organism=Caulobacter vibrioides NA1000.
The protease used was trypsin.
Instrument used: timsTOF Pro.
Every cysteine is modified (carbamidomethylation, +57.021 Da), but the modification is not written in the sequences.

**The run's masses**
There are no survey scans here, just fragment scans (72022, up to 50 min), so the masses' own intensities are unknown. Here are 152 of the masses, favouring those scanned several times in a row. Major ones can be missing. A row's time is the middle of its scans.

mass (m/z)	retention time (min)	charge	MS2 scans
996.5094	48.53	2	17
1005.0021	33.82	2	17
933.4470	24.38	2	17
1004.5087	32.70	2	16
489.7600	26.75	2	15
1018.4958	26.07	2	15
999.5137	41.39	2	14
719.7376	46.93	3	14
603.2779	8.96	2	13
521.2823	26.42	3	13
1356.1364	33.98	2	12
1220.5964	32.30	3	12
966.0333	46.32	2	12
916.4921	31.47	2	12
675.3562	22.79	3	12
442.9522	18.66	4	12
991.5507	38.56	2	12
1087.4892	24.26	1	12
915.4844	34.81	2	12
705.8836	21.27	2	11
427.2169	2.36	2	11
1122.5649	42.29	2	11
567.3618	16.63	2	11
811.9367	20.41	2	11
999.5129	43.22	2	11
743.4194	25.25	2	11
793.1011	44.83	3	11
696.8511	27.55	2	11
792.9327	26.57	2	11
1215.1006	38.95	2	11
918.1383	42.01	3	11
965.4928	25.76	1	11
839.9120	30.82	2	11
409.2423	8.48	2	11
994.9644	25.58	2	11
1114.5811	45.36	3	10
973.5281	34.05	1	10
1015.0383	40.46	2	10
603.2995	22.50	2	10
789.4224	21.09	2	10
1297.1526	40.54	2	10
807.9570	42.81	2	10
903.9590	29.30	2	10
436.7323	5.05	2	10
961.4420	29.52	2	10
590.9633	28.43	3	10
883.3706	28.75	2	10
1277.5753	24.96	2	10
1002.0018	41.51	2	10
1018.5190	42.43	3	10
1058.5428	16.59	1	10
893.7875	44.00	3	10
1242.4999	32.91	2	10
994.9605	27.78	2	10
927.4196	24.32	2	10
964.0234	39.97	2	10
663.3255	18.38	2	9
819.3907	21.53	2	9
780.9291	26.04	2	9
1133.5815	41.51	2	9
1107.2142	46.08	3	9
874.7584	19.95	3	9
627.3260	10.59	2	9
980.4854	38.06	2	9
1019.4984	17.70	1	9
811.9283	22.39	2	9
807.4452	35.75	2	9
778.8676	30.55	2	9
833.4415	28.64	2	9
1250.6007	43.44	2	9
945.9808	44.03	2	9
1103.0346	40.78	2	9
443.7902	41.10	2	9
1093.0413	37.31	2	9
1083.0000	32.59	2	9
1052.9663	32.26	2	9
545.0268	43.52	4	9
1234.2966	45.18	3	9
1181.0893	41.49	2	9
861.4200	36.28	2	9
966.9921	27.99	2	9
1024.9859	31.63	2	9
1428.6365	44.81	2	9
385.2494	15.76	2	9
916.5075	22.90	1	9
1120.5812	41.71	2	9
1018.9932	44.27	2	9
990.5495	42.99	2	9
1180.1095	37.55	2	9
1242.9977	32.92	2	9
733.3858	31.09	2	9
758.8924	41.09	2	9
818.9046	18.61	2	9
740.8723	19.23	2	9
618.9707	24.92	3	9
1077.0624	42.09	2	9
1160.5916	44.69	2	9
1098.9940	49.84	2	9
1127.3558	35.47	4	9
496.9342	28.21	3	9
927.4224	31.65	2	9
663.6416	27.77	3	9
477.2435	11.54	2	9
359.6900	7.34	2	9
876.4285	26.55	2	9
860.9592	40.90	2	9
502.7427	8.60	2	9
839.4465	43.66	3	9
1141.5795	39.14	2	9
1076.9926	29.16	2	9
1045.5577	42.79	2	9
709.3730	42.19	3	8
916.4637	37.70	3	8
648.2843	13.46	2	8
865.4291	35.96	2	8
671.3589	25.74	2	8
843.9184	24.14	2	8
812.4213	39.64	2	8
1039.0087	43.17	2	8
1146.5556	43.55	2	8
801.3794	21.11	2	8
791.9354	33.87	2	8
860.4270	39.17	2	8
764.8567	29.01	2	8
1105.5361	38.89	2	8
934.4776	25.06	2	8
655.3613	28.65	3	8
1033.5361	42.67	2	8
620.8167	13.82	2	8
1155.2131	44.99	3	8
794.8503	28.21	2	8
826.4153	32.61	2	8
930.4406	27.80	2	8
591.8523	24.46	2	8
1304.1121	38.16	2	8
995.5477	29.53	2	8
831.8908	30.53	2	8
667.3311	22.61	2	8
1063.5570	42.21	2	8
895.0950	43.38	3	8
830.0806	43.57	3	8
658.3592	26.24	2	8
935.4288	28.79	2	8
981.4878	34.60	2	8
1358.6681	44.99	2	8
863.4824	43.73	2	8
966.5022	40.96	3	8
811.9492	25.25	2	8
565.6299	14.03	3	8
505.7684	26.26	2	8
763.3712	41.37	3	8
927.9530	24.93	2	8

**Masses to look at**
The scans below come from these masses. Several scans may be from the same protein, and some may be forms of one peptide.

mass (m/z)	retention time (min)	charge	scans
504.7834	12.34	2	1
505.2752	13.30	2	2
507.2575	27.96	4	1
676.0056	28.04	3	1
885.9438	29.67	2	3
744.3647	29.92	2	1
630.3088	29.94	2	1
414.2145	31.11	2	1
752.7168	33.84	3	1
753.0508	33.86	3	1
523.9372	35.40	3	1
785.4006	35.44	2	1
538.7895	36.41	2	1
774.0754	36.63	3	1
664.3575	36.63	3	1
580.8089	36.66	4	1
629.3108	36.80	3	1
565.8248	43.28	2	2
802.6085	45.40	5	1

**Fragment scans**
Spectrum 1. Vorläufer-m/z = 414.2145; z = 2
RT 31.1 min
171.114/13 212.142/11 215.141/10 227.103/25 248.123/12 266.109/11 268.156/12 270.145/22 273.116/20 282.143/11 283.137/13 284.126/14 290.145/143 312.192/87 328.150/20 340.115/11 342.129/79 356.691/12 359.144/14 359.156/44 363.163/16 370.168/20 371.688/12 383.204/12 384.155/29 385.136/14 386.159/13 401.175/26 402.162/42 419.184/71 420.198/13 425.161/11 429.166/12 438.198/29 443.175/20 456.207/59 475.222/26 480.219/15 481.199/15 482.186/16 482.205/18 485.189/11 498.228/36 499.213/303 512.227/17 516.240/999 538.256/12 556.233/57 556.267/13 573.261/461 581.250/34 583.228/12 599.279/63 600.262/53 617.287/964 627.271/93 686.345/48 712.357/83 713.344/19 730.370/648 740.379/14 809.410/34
Annotated peaks:
290.145 → y2
419.184 → y3
516.240 → y4
617.287 → y5
730.370 → y6
312.192 → b3
273.116 → y2-NH3
401.175 → y3-H2O
402.162 → y3-NH3
498.228 → y4-H2O
499.213 → y4-NH3
599.279 → y5-H2O
600.262 → y5-NH3
712.357 → y6-H2O
713.344 → y6-NH3
227.103 → internal PE
328.150 → internal TPE
342.129 → internal PED
443.175 → internal TPED
Putative peptide: PLTPEDR
Confidence: 99%

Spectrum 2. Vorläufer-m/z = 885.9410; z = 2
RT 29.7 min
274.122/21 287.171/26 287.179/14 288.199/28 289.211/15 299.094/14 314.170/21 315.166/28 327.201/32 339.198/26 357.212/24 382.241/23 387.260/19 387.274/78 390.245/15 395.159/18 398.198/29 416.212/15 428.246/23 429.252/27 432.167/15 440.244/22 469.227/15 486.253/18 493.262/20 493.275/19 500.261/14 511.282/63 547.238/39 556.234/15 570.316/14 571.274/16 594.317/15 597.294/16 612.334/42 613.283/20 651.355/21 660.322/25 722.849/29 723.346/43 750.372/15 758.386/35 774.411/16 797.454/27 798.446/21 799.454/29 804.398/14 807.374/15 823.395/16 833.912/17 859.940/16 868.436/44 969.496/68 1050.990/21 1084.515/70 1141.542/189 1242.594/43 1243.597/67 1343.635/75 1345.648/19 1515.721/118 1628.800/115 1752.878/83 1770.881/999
Annotated peaks: -
Putative peptide: unassigned

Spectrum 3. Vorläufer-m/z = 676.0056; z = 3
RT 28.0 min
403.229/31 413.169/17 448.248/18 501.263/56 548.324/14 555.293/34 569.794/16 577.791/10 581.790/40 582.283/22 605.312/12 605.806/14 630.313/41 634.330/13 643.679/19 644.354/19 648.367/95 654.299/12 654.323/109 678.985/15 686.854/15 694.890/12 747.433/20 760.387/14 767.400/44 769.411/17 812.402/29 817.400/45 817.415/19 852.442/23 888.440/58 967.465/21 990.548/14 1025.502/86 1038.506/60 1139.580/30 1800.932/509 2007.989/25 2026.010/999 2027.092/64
Annotated peaks:
403.229 → y3
760.387 → y6
817.400 → y7
888.440 → y8
1025.502 → y9
581.790 → y10^2
630.313 → y11^2
686.854 → y12^2
654.323 → b6
767.400 → b7
501.263 → b9^2
569.794 → b10^2
605.312 → b11^2
812.402 → b15^2
2026.010 → prec
Putative peptide: RDAPVDLPHHAGELDVER
Confidence: 90%

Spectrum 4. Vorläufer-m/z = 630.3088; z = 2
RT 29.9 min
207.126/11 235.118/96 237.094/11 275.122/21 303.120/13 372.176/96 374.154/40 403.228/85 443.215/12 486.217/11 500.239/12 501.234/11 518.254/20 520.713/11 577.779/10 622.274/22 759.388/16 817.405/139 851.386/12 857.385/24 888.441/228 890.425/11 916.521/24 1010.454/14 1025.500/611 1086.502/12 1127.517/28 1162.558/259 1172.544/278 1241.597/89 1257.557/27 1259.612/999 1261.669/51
Against scan 3, this peptide measures about 766.39 Da lighter. Shared peaks include scan 3's y3, y7, y8 and y9.
Annotated peaks:
403.228 → y3
518.254 → y4
817.405 → y7
888.441 → y8
1025.500 → y9
1162.558 → y10
235.118 → b2
372.176 → b3
443.215 → b4
500.239 → b5
857.385 → b8
501.234 → y4-NH3
207.126 → a2
1259.612 → prec
Putative peptide: PHHAGELDVER
Confidence: 99%

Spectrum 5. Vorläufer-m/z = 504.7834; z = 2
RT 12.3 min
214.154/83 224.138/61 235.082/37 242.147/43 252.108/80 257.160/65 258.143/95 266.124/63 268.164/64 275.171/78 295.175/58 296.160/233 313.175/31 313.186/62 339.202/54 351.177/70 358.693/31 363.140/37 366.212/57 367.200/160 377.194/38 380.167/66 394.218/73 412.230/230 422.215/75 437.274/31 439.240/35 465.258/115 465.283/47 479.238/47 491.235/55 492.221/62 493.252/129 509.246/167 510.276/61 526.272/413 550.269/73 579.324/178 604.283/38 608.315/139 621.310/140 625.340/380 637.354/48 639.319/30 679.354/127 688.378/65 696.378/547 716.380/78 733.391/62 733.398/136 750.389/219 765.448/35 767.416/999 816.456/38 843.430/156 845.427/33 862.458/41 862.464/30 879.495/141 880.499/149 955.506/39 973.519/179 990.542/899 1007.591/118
Annotated peaks:
275.171 → y2
412.230 → y3
526.272 → y4
625.340 → y5
313.175 → y5^2
696.378 → y6
767.416 → y7
880.499 → y8
242.147 → b2
313.186 → b3
862.458 → b8
257.160 → y2-H2O
258.143 → y2-NH3
394.218 → y3-H2O
509.246 → y4-NH3
608.315 → y5-NH3
679.354 → y6-NH3
750.389 → y7-NH3
224.138 → b2-H2O
295.175 → b3-H2O
296.160 → b3-NH3
366.212 → b4-H2O
367.200 → b4-NH3
465.283 → b5-H2O
579.324 → b6-H2O
716.380 → b7-H2O
358.693 → b7-H2O^2
845.427 → b8-NH3
214.154 → a2
252.108 → internal NH
266.124 → internal HQ
351.177 → internal VNH
380.167 → internal NHQ
422.215 → internal AVNH
479.238 → internal VNHQ
Putative peptide: QLAAVNHQK
Confidence: 99%

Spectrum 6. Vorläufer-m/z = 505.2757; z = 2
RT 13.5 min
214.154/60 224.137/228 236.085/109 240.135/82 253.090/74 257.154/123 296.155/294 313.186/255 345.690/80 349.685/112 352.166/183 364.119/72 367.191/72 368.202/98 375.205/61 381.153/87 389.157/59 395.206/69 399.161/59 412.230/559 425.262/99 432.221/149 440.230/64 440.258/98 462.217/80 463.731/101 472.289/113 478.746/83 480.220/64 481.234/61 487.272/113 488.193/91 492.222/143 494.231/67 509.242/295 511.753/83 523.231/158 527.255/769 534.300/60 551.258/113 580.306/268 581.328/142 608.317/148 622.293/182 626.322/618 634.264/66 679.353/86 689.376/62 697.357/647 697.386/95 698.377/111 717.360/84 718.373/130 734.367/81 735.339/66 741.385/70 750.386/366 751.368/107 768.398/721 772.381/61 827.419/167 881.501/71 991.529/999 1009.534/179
Relative to scan 5, the neutral mass is about 0.98 Da heavier. The peaks in common include that scan's b3 and y3. Shifted by that mass: that scan's y4 to 527.255, y5 to 626.322, y6 to 697.357, y7 to 768.398.
Annotated peaks:
412.230 → y3
527.255 → y4
626.322 → y5
697.357 → y6
768.398 → y7
313.186 → b3
432.221 → b8^2
395.206 → y3-NH3
509.242 → y4-H2O
751.368 → y7-NH3
224.137 → b2-H2O
580.306 → b6-H2O
717.360 → b7-H2O
214.154 → a2
1009.534 → prec
253.090 → internal N(deam)H
381.153 → internal N(deam)HQ
480.220 → internal VN(deam)HQ
Putative peptide: QLAAVN(deam)HQK
Confidence: 99%

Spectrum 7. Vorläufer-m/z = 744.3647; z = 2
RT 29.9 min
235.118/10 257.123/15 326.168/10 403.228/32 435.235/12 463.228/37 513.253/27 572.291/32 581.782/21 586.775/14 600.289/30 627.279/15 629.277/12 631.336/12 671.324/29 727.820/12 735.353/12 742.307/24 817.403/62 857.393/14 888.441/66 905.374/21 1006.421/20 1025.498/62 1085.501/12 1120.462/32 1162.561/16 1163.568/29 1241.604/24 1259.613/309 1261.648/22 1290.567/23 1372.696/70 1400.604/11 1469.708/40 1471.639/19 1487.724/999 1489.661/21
Against scan 4, the neutral mass is about 228.11 Da heavier. The peaks in common include scan 4's y3, y7, y8, y9 and y10. Shifted by that mass: scan 4's b2 to 463.228 (b4 here), b3 to 600.289 (b5 here), b4 to 671.324 (b6 here), b8 to 1085.501 (b10 here).
Annotated peaks:
403.228 → y3
631.336 → y5
817.403 → y7
888.441 → y8
1025.498 → y9
513.253 → y9^2
1162.561 → y10
581.782 → y10^2
1259.613 → y11
1372.696 → y12
326.168 → b3
463.228 → b4
600.289 → b5
671.324 → b6
857.393 → b8
1085.501 → b10
1241.604 → y11-H2O
435.235 → a4
572.291 → a5
735.353 → prec-H2O^2
1487.724 → prec
629.277 → internal PHHAGE
Putative peptide: DLPHHAGELDVER
Confidence: 99%

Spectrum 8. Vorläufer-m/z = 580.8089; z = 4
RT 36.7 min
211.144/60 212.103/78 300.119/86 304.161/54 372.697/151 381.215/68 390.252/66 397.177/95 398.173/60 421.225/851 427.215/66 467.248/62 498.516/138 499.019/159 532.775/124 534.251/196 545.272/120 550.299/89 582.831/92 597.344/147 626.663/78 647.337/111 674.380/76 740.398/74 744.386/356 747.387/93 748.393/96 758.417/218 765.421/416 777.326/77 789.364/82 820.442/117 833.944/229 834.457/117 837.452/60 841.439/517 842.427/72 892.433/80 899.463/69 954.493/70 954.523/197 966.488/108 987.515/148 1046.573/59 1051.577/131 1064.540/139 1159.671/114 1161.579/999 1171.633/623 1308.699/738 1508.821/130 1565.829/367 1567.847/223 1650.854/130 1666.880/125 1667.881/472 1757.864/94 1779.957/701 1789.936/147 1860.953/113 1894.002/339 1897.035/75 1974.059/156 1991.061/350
Annotated peaks:
758.417 → y7
1171.633 → y10
1308.699 → y11
1508.821 → y13
1565.829 → y14
1666.880 → y15
833.944 → y15^2
1779.957 → y16
1894.002 → y17
1991.061 → y18
427.215 → b4
966.488 → b18^2
740.398 → y7-H2O
987.515 → y18-NH3^2
1064.540 → b20-H2O^2
Putative peptide: DTLPNLTGTVHAWRPQGSLTR
Confidence: 99%

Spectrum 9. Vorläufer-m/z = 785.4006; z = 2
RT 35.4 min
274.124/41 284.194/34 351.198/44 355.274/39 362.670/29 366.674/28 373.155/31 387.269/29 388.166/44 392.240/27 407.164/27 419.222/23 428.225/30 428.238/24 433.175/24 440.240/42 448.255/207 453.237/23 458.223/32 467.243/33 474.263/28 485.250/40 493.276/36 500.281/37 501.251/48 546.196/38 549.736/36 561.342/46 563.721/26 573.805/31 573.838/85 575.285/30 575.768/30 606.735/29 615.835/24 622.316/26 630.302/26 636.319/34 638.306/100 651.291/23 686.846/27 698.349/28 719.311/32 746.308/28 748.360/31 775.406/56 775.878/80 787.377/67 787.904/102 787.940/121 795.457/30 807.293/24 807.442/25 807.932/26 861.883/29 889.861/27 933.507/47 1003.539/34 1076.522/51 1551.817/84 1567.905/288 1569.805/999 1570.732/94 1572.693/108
Annotated peaks:
351.198 → y3
448.255 → y4
561.342 → y5
274.124 → b2
388.166 → b3
501.251 → b4
638.306 → b5
630.302 → b11-NH3^2
1569.805 → prec
Putative peptide: CINIHHSFLPGFK
Confidence: 90%

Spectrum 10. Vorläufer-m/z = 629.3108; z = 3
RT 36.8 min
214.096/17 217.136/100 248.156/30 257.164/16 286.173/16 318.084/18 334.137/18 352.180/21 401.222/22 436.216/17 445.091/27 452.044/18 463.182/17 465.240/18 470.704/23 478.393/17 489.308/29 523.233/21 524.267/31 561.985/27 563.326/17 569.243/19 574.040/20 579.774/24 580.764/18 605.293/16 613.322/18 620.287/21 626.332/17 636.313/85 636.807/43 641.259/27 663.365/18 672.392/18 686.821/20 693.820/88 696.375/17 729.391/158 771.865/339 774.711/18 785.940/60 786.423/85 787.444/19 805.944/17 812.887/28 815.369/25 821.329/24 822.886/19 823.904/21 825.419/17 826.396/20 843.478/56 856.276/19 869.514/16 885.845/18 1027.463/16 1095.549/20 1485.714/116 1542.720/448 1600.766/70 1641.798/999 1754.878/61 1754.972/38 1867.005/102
Annotated peaks: -
Putative peptide: unknown

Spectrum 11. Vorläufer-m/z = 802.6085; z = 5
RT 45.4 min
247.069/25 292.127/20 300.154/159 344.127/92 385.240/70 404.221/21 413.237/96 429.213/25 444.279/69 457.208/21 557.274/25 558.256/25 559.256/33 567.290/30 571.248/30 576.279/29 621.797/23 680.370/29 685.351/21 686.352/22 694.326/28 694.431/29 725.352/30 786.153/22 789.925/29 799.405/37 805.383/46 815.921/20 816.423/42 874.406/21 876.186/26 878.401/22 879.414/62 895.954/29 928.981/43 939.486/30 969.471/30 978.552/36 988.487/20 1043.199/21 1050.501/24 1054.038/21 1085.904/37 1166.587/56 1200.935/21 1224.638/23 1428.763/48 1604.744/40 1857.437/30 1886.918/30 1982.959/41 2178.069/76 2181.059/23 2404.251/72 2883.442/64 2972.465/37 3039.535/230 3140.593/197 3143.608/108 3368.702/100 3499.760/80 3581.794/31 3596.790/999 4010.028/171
Annotated peaks:
444.279 → y4
694.431 → y6
978.552 → y8
789.925 → y14^2
2883.442 → y26
3039.535 → y28
3140.593 → y29
3368.702 → y31
3499.760 → y32
3596.790 → y33
300.154 → b3
413.237 → b4
1166.587 → b22^2
2178.069 → b21-NH3
344.127 → internal PMD
457.208 → internal LPMD
558.256 → internal PMDIT
Putative peptide: IGELPMDITGVVSNHPAQTYAHVDLSGLDFHHLPVTK
Confidence: 90%

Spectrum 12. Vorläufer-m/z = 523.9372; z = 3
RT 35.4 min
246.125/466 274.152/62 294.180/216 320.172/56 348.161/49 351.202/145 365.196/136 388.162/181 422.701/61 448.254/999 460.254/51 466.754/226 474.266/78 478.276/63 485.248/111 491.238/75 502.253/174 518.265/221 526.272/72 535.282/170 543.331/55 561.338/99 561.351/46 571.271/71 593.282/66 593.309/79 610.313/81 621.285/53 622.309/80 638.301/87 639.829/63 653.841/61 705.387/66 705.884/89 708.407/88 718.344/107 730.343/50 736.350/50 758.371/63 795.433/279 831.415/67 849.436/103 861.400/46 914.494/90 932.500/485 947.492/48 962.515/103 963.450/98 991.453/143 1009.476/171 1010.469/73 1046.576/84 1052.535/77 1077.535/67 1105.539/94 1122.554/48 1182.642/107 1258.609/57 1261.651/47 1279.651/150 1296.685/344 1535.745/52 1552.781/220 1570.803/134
The same neutral mass as scan 9, in a different charge state and at about the same time. The peaks in common include scan 9's b3, b5, y3, y4 and y5.
Annotated peaks:
294.180 → y2
351.202 → y3
448.254 → y4
561.338 → y5
708.407 → y6
795.433 → y7
932.500 → y8
466.754 → y8^2
535.282 → y9^2
1182.642 → y10
1296.685 → y11
705.387 → y12^2
388.162 → b3
638.301 → b5
1009.476 → b8
1122.554 → b9
610.313 → b10^2
914.494 → y8-H2O
1052.535 → y9-NH3
526.272 → y9-H2O^2
1279.651 → y11-NH3
621.285 → b5-NH3
422.701 → b7-H2O^2
991.453 → b8-H2O
1105.539 → b9-NH3
1258.609 → b11-H2O
246.125 → a2
518.265 → prec-NH3^3
365.196 → internal NIH
478.276 → internal INIH
485.248 → internal HSFL
502.253 → internal NIHH
705.884 → y12^2 isotope
Putative peptide: CINIHHSFLPGFK
Confidence: 99%

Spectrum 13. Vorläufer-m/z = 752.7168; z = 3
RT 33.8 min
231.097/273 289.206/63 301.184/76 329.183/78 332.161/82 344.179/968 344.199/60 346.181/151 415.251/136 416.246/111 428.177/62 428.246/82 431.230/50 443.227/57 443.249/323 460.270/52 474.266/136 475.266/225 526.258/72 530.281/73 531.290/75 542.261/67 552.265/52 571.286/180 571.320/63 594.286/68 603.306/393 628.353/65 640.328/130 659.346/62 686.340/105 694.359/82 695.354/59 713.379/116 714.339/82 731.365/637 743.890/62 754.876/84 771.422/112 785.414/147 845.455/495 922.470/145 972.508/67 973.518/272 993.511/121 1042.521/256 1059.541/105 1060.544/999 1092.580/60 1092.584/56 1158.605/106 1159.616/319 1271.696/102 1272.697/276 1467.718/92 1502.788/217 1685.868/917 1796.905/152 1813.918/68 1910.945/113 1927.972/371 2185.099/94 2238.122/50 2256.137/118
Annotated peaks:
571.320 → y7
686.340 → y8
785.414 → y9
922.470 → y10
993.511 → y11
1092.580 → y12
713.379 → y15^2
1685.868 → y17
1927.972 → y19
1042.521 → y21^2
695.354 → y21^3
2185.099 → y22
329.183 → b4
443.227 → b5
571.286 → b6
1813.918 → b18
1796.905 → y18-NH3
1910.945 → y19-NH3
2256.137 → prec
332.161 → internal PYA
431.230 → internal PYAV
Putative peptide: ATGVNQPYAVYVAHVDAGGPAAK
Confidence: 99%
Looks chimeric with: TELVSQLQEGEIR/2 at m/z 751.40, with b2 231.097, b3 344.179, b4 443.249, y4 474.266, b5 530.281, y5 603.306, y6 731.365, b7 771.422, y8 972.508, y9 1059.541, y10 1158.605, y11 1271.696

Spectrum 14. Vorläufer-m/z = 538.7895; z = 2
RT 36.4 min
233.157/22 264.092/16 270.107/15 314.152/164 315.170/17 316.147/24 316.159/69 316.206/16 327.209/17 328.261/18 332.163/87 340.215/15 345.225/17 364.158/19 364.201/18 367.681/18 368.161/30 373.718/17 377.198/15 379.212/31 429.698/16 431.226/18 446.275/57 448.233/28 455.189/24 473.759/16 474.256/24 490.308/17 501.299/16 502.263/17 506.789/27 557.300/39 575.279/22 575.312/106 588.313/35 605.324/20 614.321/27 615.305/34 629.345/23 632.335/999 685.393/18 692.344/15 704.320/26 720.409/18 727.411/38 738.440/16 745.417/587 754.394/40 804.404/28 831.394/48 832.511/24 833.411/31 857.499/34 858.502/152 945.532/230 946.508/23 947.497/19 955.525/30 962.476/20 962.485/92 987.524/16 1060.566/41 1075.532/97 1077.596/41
Annotated peaks:
345.225 → y3
446.275 → y4
575.312 → y5
632.335 → y6
745.417 → y7
858.502 → y8
945.532 → y9
332.163 → b3
502.263 → b5
557.300 → y5-H2O
614.321 → y6-H2O
615.305 → y6-NH3
727.411 → y7-H2O
314.152 → b3-H2O
Putative peptide: MSLLGETGLR
Confidence: 99%

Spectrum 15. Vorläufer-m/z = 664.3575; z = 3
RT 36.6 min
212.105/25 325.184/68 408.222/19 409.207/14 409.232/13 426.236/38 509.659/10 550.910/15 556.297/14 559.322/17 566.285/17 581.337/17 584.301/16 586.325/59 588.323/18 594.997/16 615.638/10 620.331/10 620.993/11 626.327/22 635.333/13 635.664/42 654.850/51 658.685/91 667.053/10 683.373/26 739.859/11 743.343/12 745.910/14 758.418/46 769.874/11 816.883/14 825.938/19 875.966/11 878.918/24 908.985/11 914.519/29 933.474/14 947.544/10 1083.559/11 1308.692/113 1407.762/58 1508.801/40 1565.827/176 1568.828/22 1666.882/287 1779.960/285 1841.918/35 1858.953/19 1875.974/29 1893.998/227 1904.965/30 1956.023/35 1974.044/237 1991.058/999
Against scan 8, the neutral mass is about 329.16 Da lighter. The peaks in common include scan 8's y7, y11, y13, y14, y15, y16 and y17.
Annotated peaks:
758.418 → y7
914.519 → y8
586.325 → y10^2
1308.692 → y11
654.850 → y11^2
1407.762 → y12
1508.801 → y13
1565.827 → y14
1666.882 → y15
556.297 → y15^3
1779.960 → y16
1893.998 → y17
212.105 → b2
325.184 → b3
426.236 → b4
584.301 → b6
683.373 → b7
908.985 → b17^2
1083.559 → y9-NH3
745.910 → y13-H2O^2
1875.974 → y17-H2O
408.222 → b4-H2O
409.207 → b4-NH3
566.285 → b6-H2O
658.685 → prec-NH3^3
1991.058 → prec
Putative peptide: PNLTGTVHAWRPQGSLTR
Confidence: 99%

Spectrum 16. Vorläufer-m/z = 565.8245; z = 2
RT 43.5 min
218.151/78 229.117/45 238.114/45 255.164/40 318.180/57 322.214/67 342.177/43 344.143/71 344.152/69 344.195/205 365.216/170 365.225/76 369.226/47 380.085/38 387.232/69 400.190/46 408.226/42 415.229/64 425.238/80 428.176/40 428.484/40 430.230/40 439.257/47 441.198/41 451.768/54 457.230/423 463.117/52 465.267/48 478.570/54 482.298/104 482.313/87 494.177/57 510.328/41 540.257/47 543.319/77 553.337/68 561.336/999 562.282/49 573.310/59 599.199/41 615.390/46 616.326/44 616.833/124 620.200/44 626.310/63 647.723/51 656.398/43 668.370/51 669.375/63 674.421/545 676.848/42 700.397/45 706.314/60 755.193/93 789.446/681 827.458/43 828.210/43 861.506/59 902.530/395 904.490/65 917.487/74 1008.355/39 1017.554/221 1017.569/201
Annotated peaks:
218.151 → y2
365.216 → y3
561.336 → y5
674.421 → y6
789.446 → y7
902.530 → y8
451.768 → y8^2
1017.569 → y9
229.117 → b2
457.230 → b4
318.180 → internal VFA
344.143 → internal DID
344.195 → internal PVF
415.229 → internal PVFA
425.238 → internal DIPV
439.257 → internal IDIP
Putative peptide: LDIDIPVFAK
Confidence: 99%

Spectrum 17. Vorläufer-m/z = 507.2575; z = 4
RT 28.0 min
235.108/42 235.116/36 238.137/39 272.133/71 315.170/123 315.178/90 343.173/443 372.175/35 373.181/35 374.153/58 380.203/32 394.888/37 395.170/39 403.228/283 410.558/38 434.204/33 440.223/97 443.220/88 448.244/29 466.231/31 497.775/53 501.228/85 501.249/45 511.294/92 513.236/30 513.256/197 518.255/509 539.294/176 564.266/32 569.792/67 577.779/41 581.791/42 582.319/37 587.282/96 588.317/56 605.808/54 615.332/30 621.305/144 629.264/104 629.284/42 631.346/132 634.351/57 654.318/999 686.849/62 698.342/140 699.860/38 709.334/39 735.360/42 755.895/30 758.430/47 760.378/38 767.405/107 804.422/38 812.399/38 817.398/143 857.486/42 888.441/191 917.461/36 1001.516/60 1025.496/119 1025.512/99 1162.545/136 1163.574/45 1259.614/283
The same neutral mass as scan 3, in a different charge state and at about the same time. Recurring here: scan 3's b15^2, y3, y6, y7, y8, y9, y10^2 and y12^2.
Annotated peaks:
403.228 → y3
518.255 → y4
631.346 → y5
760.378 → y6
817.398 → y7
888.441 → y8
1025.496 → y9
513.256 → y9^2
1162.545 → y10
581.791 → y10^2
1259.614 → y11
686.849 → y12^2
272.133 → b2
343.173 → b3
440.223 → b4
539.294 → b5
654.318 → b6
767.405 → b7
1001.516 → b9
569.792 → b10^2
380.203 → b10^3
698.342 → b13^2
812.399 → b15^2
501.228 → y4-NH3
372.175 → y6-NH3^2
621.305 → y11-H2O^2
735.360 → y13-H2O^2
917.461 → b17-H2O^2
315.178 → a3
395.170 → internal HAGE
Putative peptide: RDAPVDLPHHAGELDVER
Confidence: 99%

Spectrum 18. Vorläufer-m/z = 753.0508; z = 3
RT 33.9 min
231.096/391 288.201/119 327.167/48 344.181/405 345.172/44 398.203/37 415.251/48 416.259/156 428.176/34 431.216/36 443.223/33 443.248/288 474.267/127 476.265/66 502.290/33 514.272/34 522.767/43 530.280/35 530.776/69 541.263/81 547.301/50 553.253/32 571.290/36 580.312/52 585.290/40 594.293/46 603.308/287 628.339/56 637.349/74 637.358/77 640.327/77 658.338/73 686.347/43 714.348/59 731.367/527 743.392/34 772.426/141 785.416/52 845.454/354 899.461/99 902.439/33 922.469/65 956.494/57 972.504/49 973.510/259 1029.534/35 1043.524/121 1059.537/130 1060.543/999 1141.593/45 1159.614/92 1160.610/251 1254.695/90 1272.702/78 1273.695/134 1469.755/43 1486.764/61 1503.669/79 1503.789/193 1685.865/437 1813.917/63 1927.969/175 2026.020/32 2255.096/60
Annotated peaks:
686.347 → y8
785.416 → y9
922.469 → y10
1685.865 → y17
1927.969 → y19
443.223 → b5
571.290 → b6
902.439 → b9
Putative peptide: ATGVNQPYAVYVAHVDAGGPAAK with an M+1 precursor
Confidence: 80%

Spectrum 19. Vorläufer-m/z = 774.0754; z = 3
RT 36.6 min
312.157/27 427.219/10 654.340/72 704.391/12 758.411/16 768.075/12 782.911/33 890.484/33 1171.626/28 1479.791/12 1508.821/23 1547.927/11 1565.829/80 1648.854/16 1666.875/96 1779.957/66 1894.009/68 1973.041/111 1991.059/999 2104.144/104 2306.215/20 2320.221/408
Same neutral mass as scan 8, in a different charge state and at about the same time. Shared peaks include scan 8's y7, y10, y13, y14, y15, y16, y17 and y18.
Annotated peaks:
758.411 → y7
1171.626 → y10
704.391 → y12^2
1508.821 → y13
1565.829 → y14
1666.875 → y15
1779.957 → y16
890.484 → y16^2
1894.009 → y17
1991.059 → y18
2104.144 → y19
427.219 → b4
654.340 → b6
1648.854 → y15-H2O
1973.041 → y18-H2O
312.157 → b3-H2O
768.075 → prec-H2O^3
2320.221 → prec
Putative peptide: DTLPNLTGTVHAWRPQGSLTR
Confidence: 99%

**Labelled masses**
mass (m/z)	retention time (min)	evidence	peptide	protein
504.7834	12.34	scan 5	QLAAVNHQK	gcvPA
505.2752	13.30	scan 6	QLAAVN(deam)HQK	gcvPA
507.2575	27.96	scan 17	RDAPVDLPHHAGELDVER	gcvPA
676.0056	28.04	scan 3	RDAPVDLPHHAGELDVER	gcvPA
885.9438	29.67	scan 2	not assigned	-
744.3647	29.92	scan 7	DLPHHAGELDVER	gcvPA
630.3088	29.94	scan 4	PHHAGELDVER	gcvPA
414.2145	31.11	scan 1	PLTPEDR	gcvPA
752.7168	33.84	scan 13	ATGVNQPYAVYVAHVDAGGPAAK	DegQ-family trypsin-like serine prototease (A0A0H3C5F5)
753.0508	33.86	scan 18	ATGVNQPYAVYVAHVDAGGPAAK with an M+1 precursor (uncertain)	DegQ-family trypsin-like serine prototease (A0A0H3C5F5), if the peptide is right
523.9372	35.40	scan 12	CINIHHSFLPGFK	purU
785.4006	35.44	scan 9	CINIHHSFLPGFK	purU
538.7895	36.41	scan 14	MSLLGETGLR	gcvPA
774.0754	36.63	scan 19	DTLPNLTGTVHAWRPQGSLTR	NADH dehydrogenase (A0A0H3C8M7)
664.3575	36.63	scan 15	PNLTGTVHAWRPQGSLTR	NADH dehydrogenase (A0A0H3C8M7)
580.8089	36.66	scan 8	DTLPNLTGTVHAWRPQGSLTR	NADH dehydrogenase (A0A0H3C8M7)
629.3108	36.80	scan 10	not assigned	-
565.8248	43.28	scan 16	LDIDIPVFAK	gcvPA
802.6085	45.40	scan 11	IGELPMDITGVVSNHPAQTYAHVDLSGLDFHHLPVTK	purU

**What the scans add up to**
- Scans 1, 3, 4, 5, 6, 7, 14, 16 and 17: 7 peptides of Probable glycine dehydrogenase (decarboxylating) subunit 1 (gcvPA, B8H4V4). These scans cover residues 5-11, 36-53, 340-358 and 431-440 of its 448 residues.
- Scans 8, 15 and 19: 2 peptides of NADH dehydrogenase (CCNA_01964, A0A0H3C8M7). These scans cover residues 94-114 of its 131 residues.
- Scans 9, 11 and 12: 2 peptides of Formyltetrahydrofolate deformylase (purU, A0A0H3CE68). These scans cover residues 104-140 and 183-195 of its 280 residues.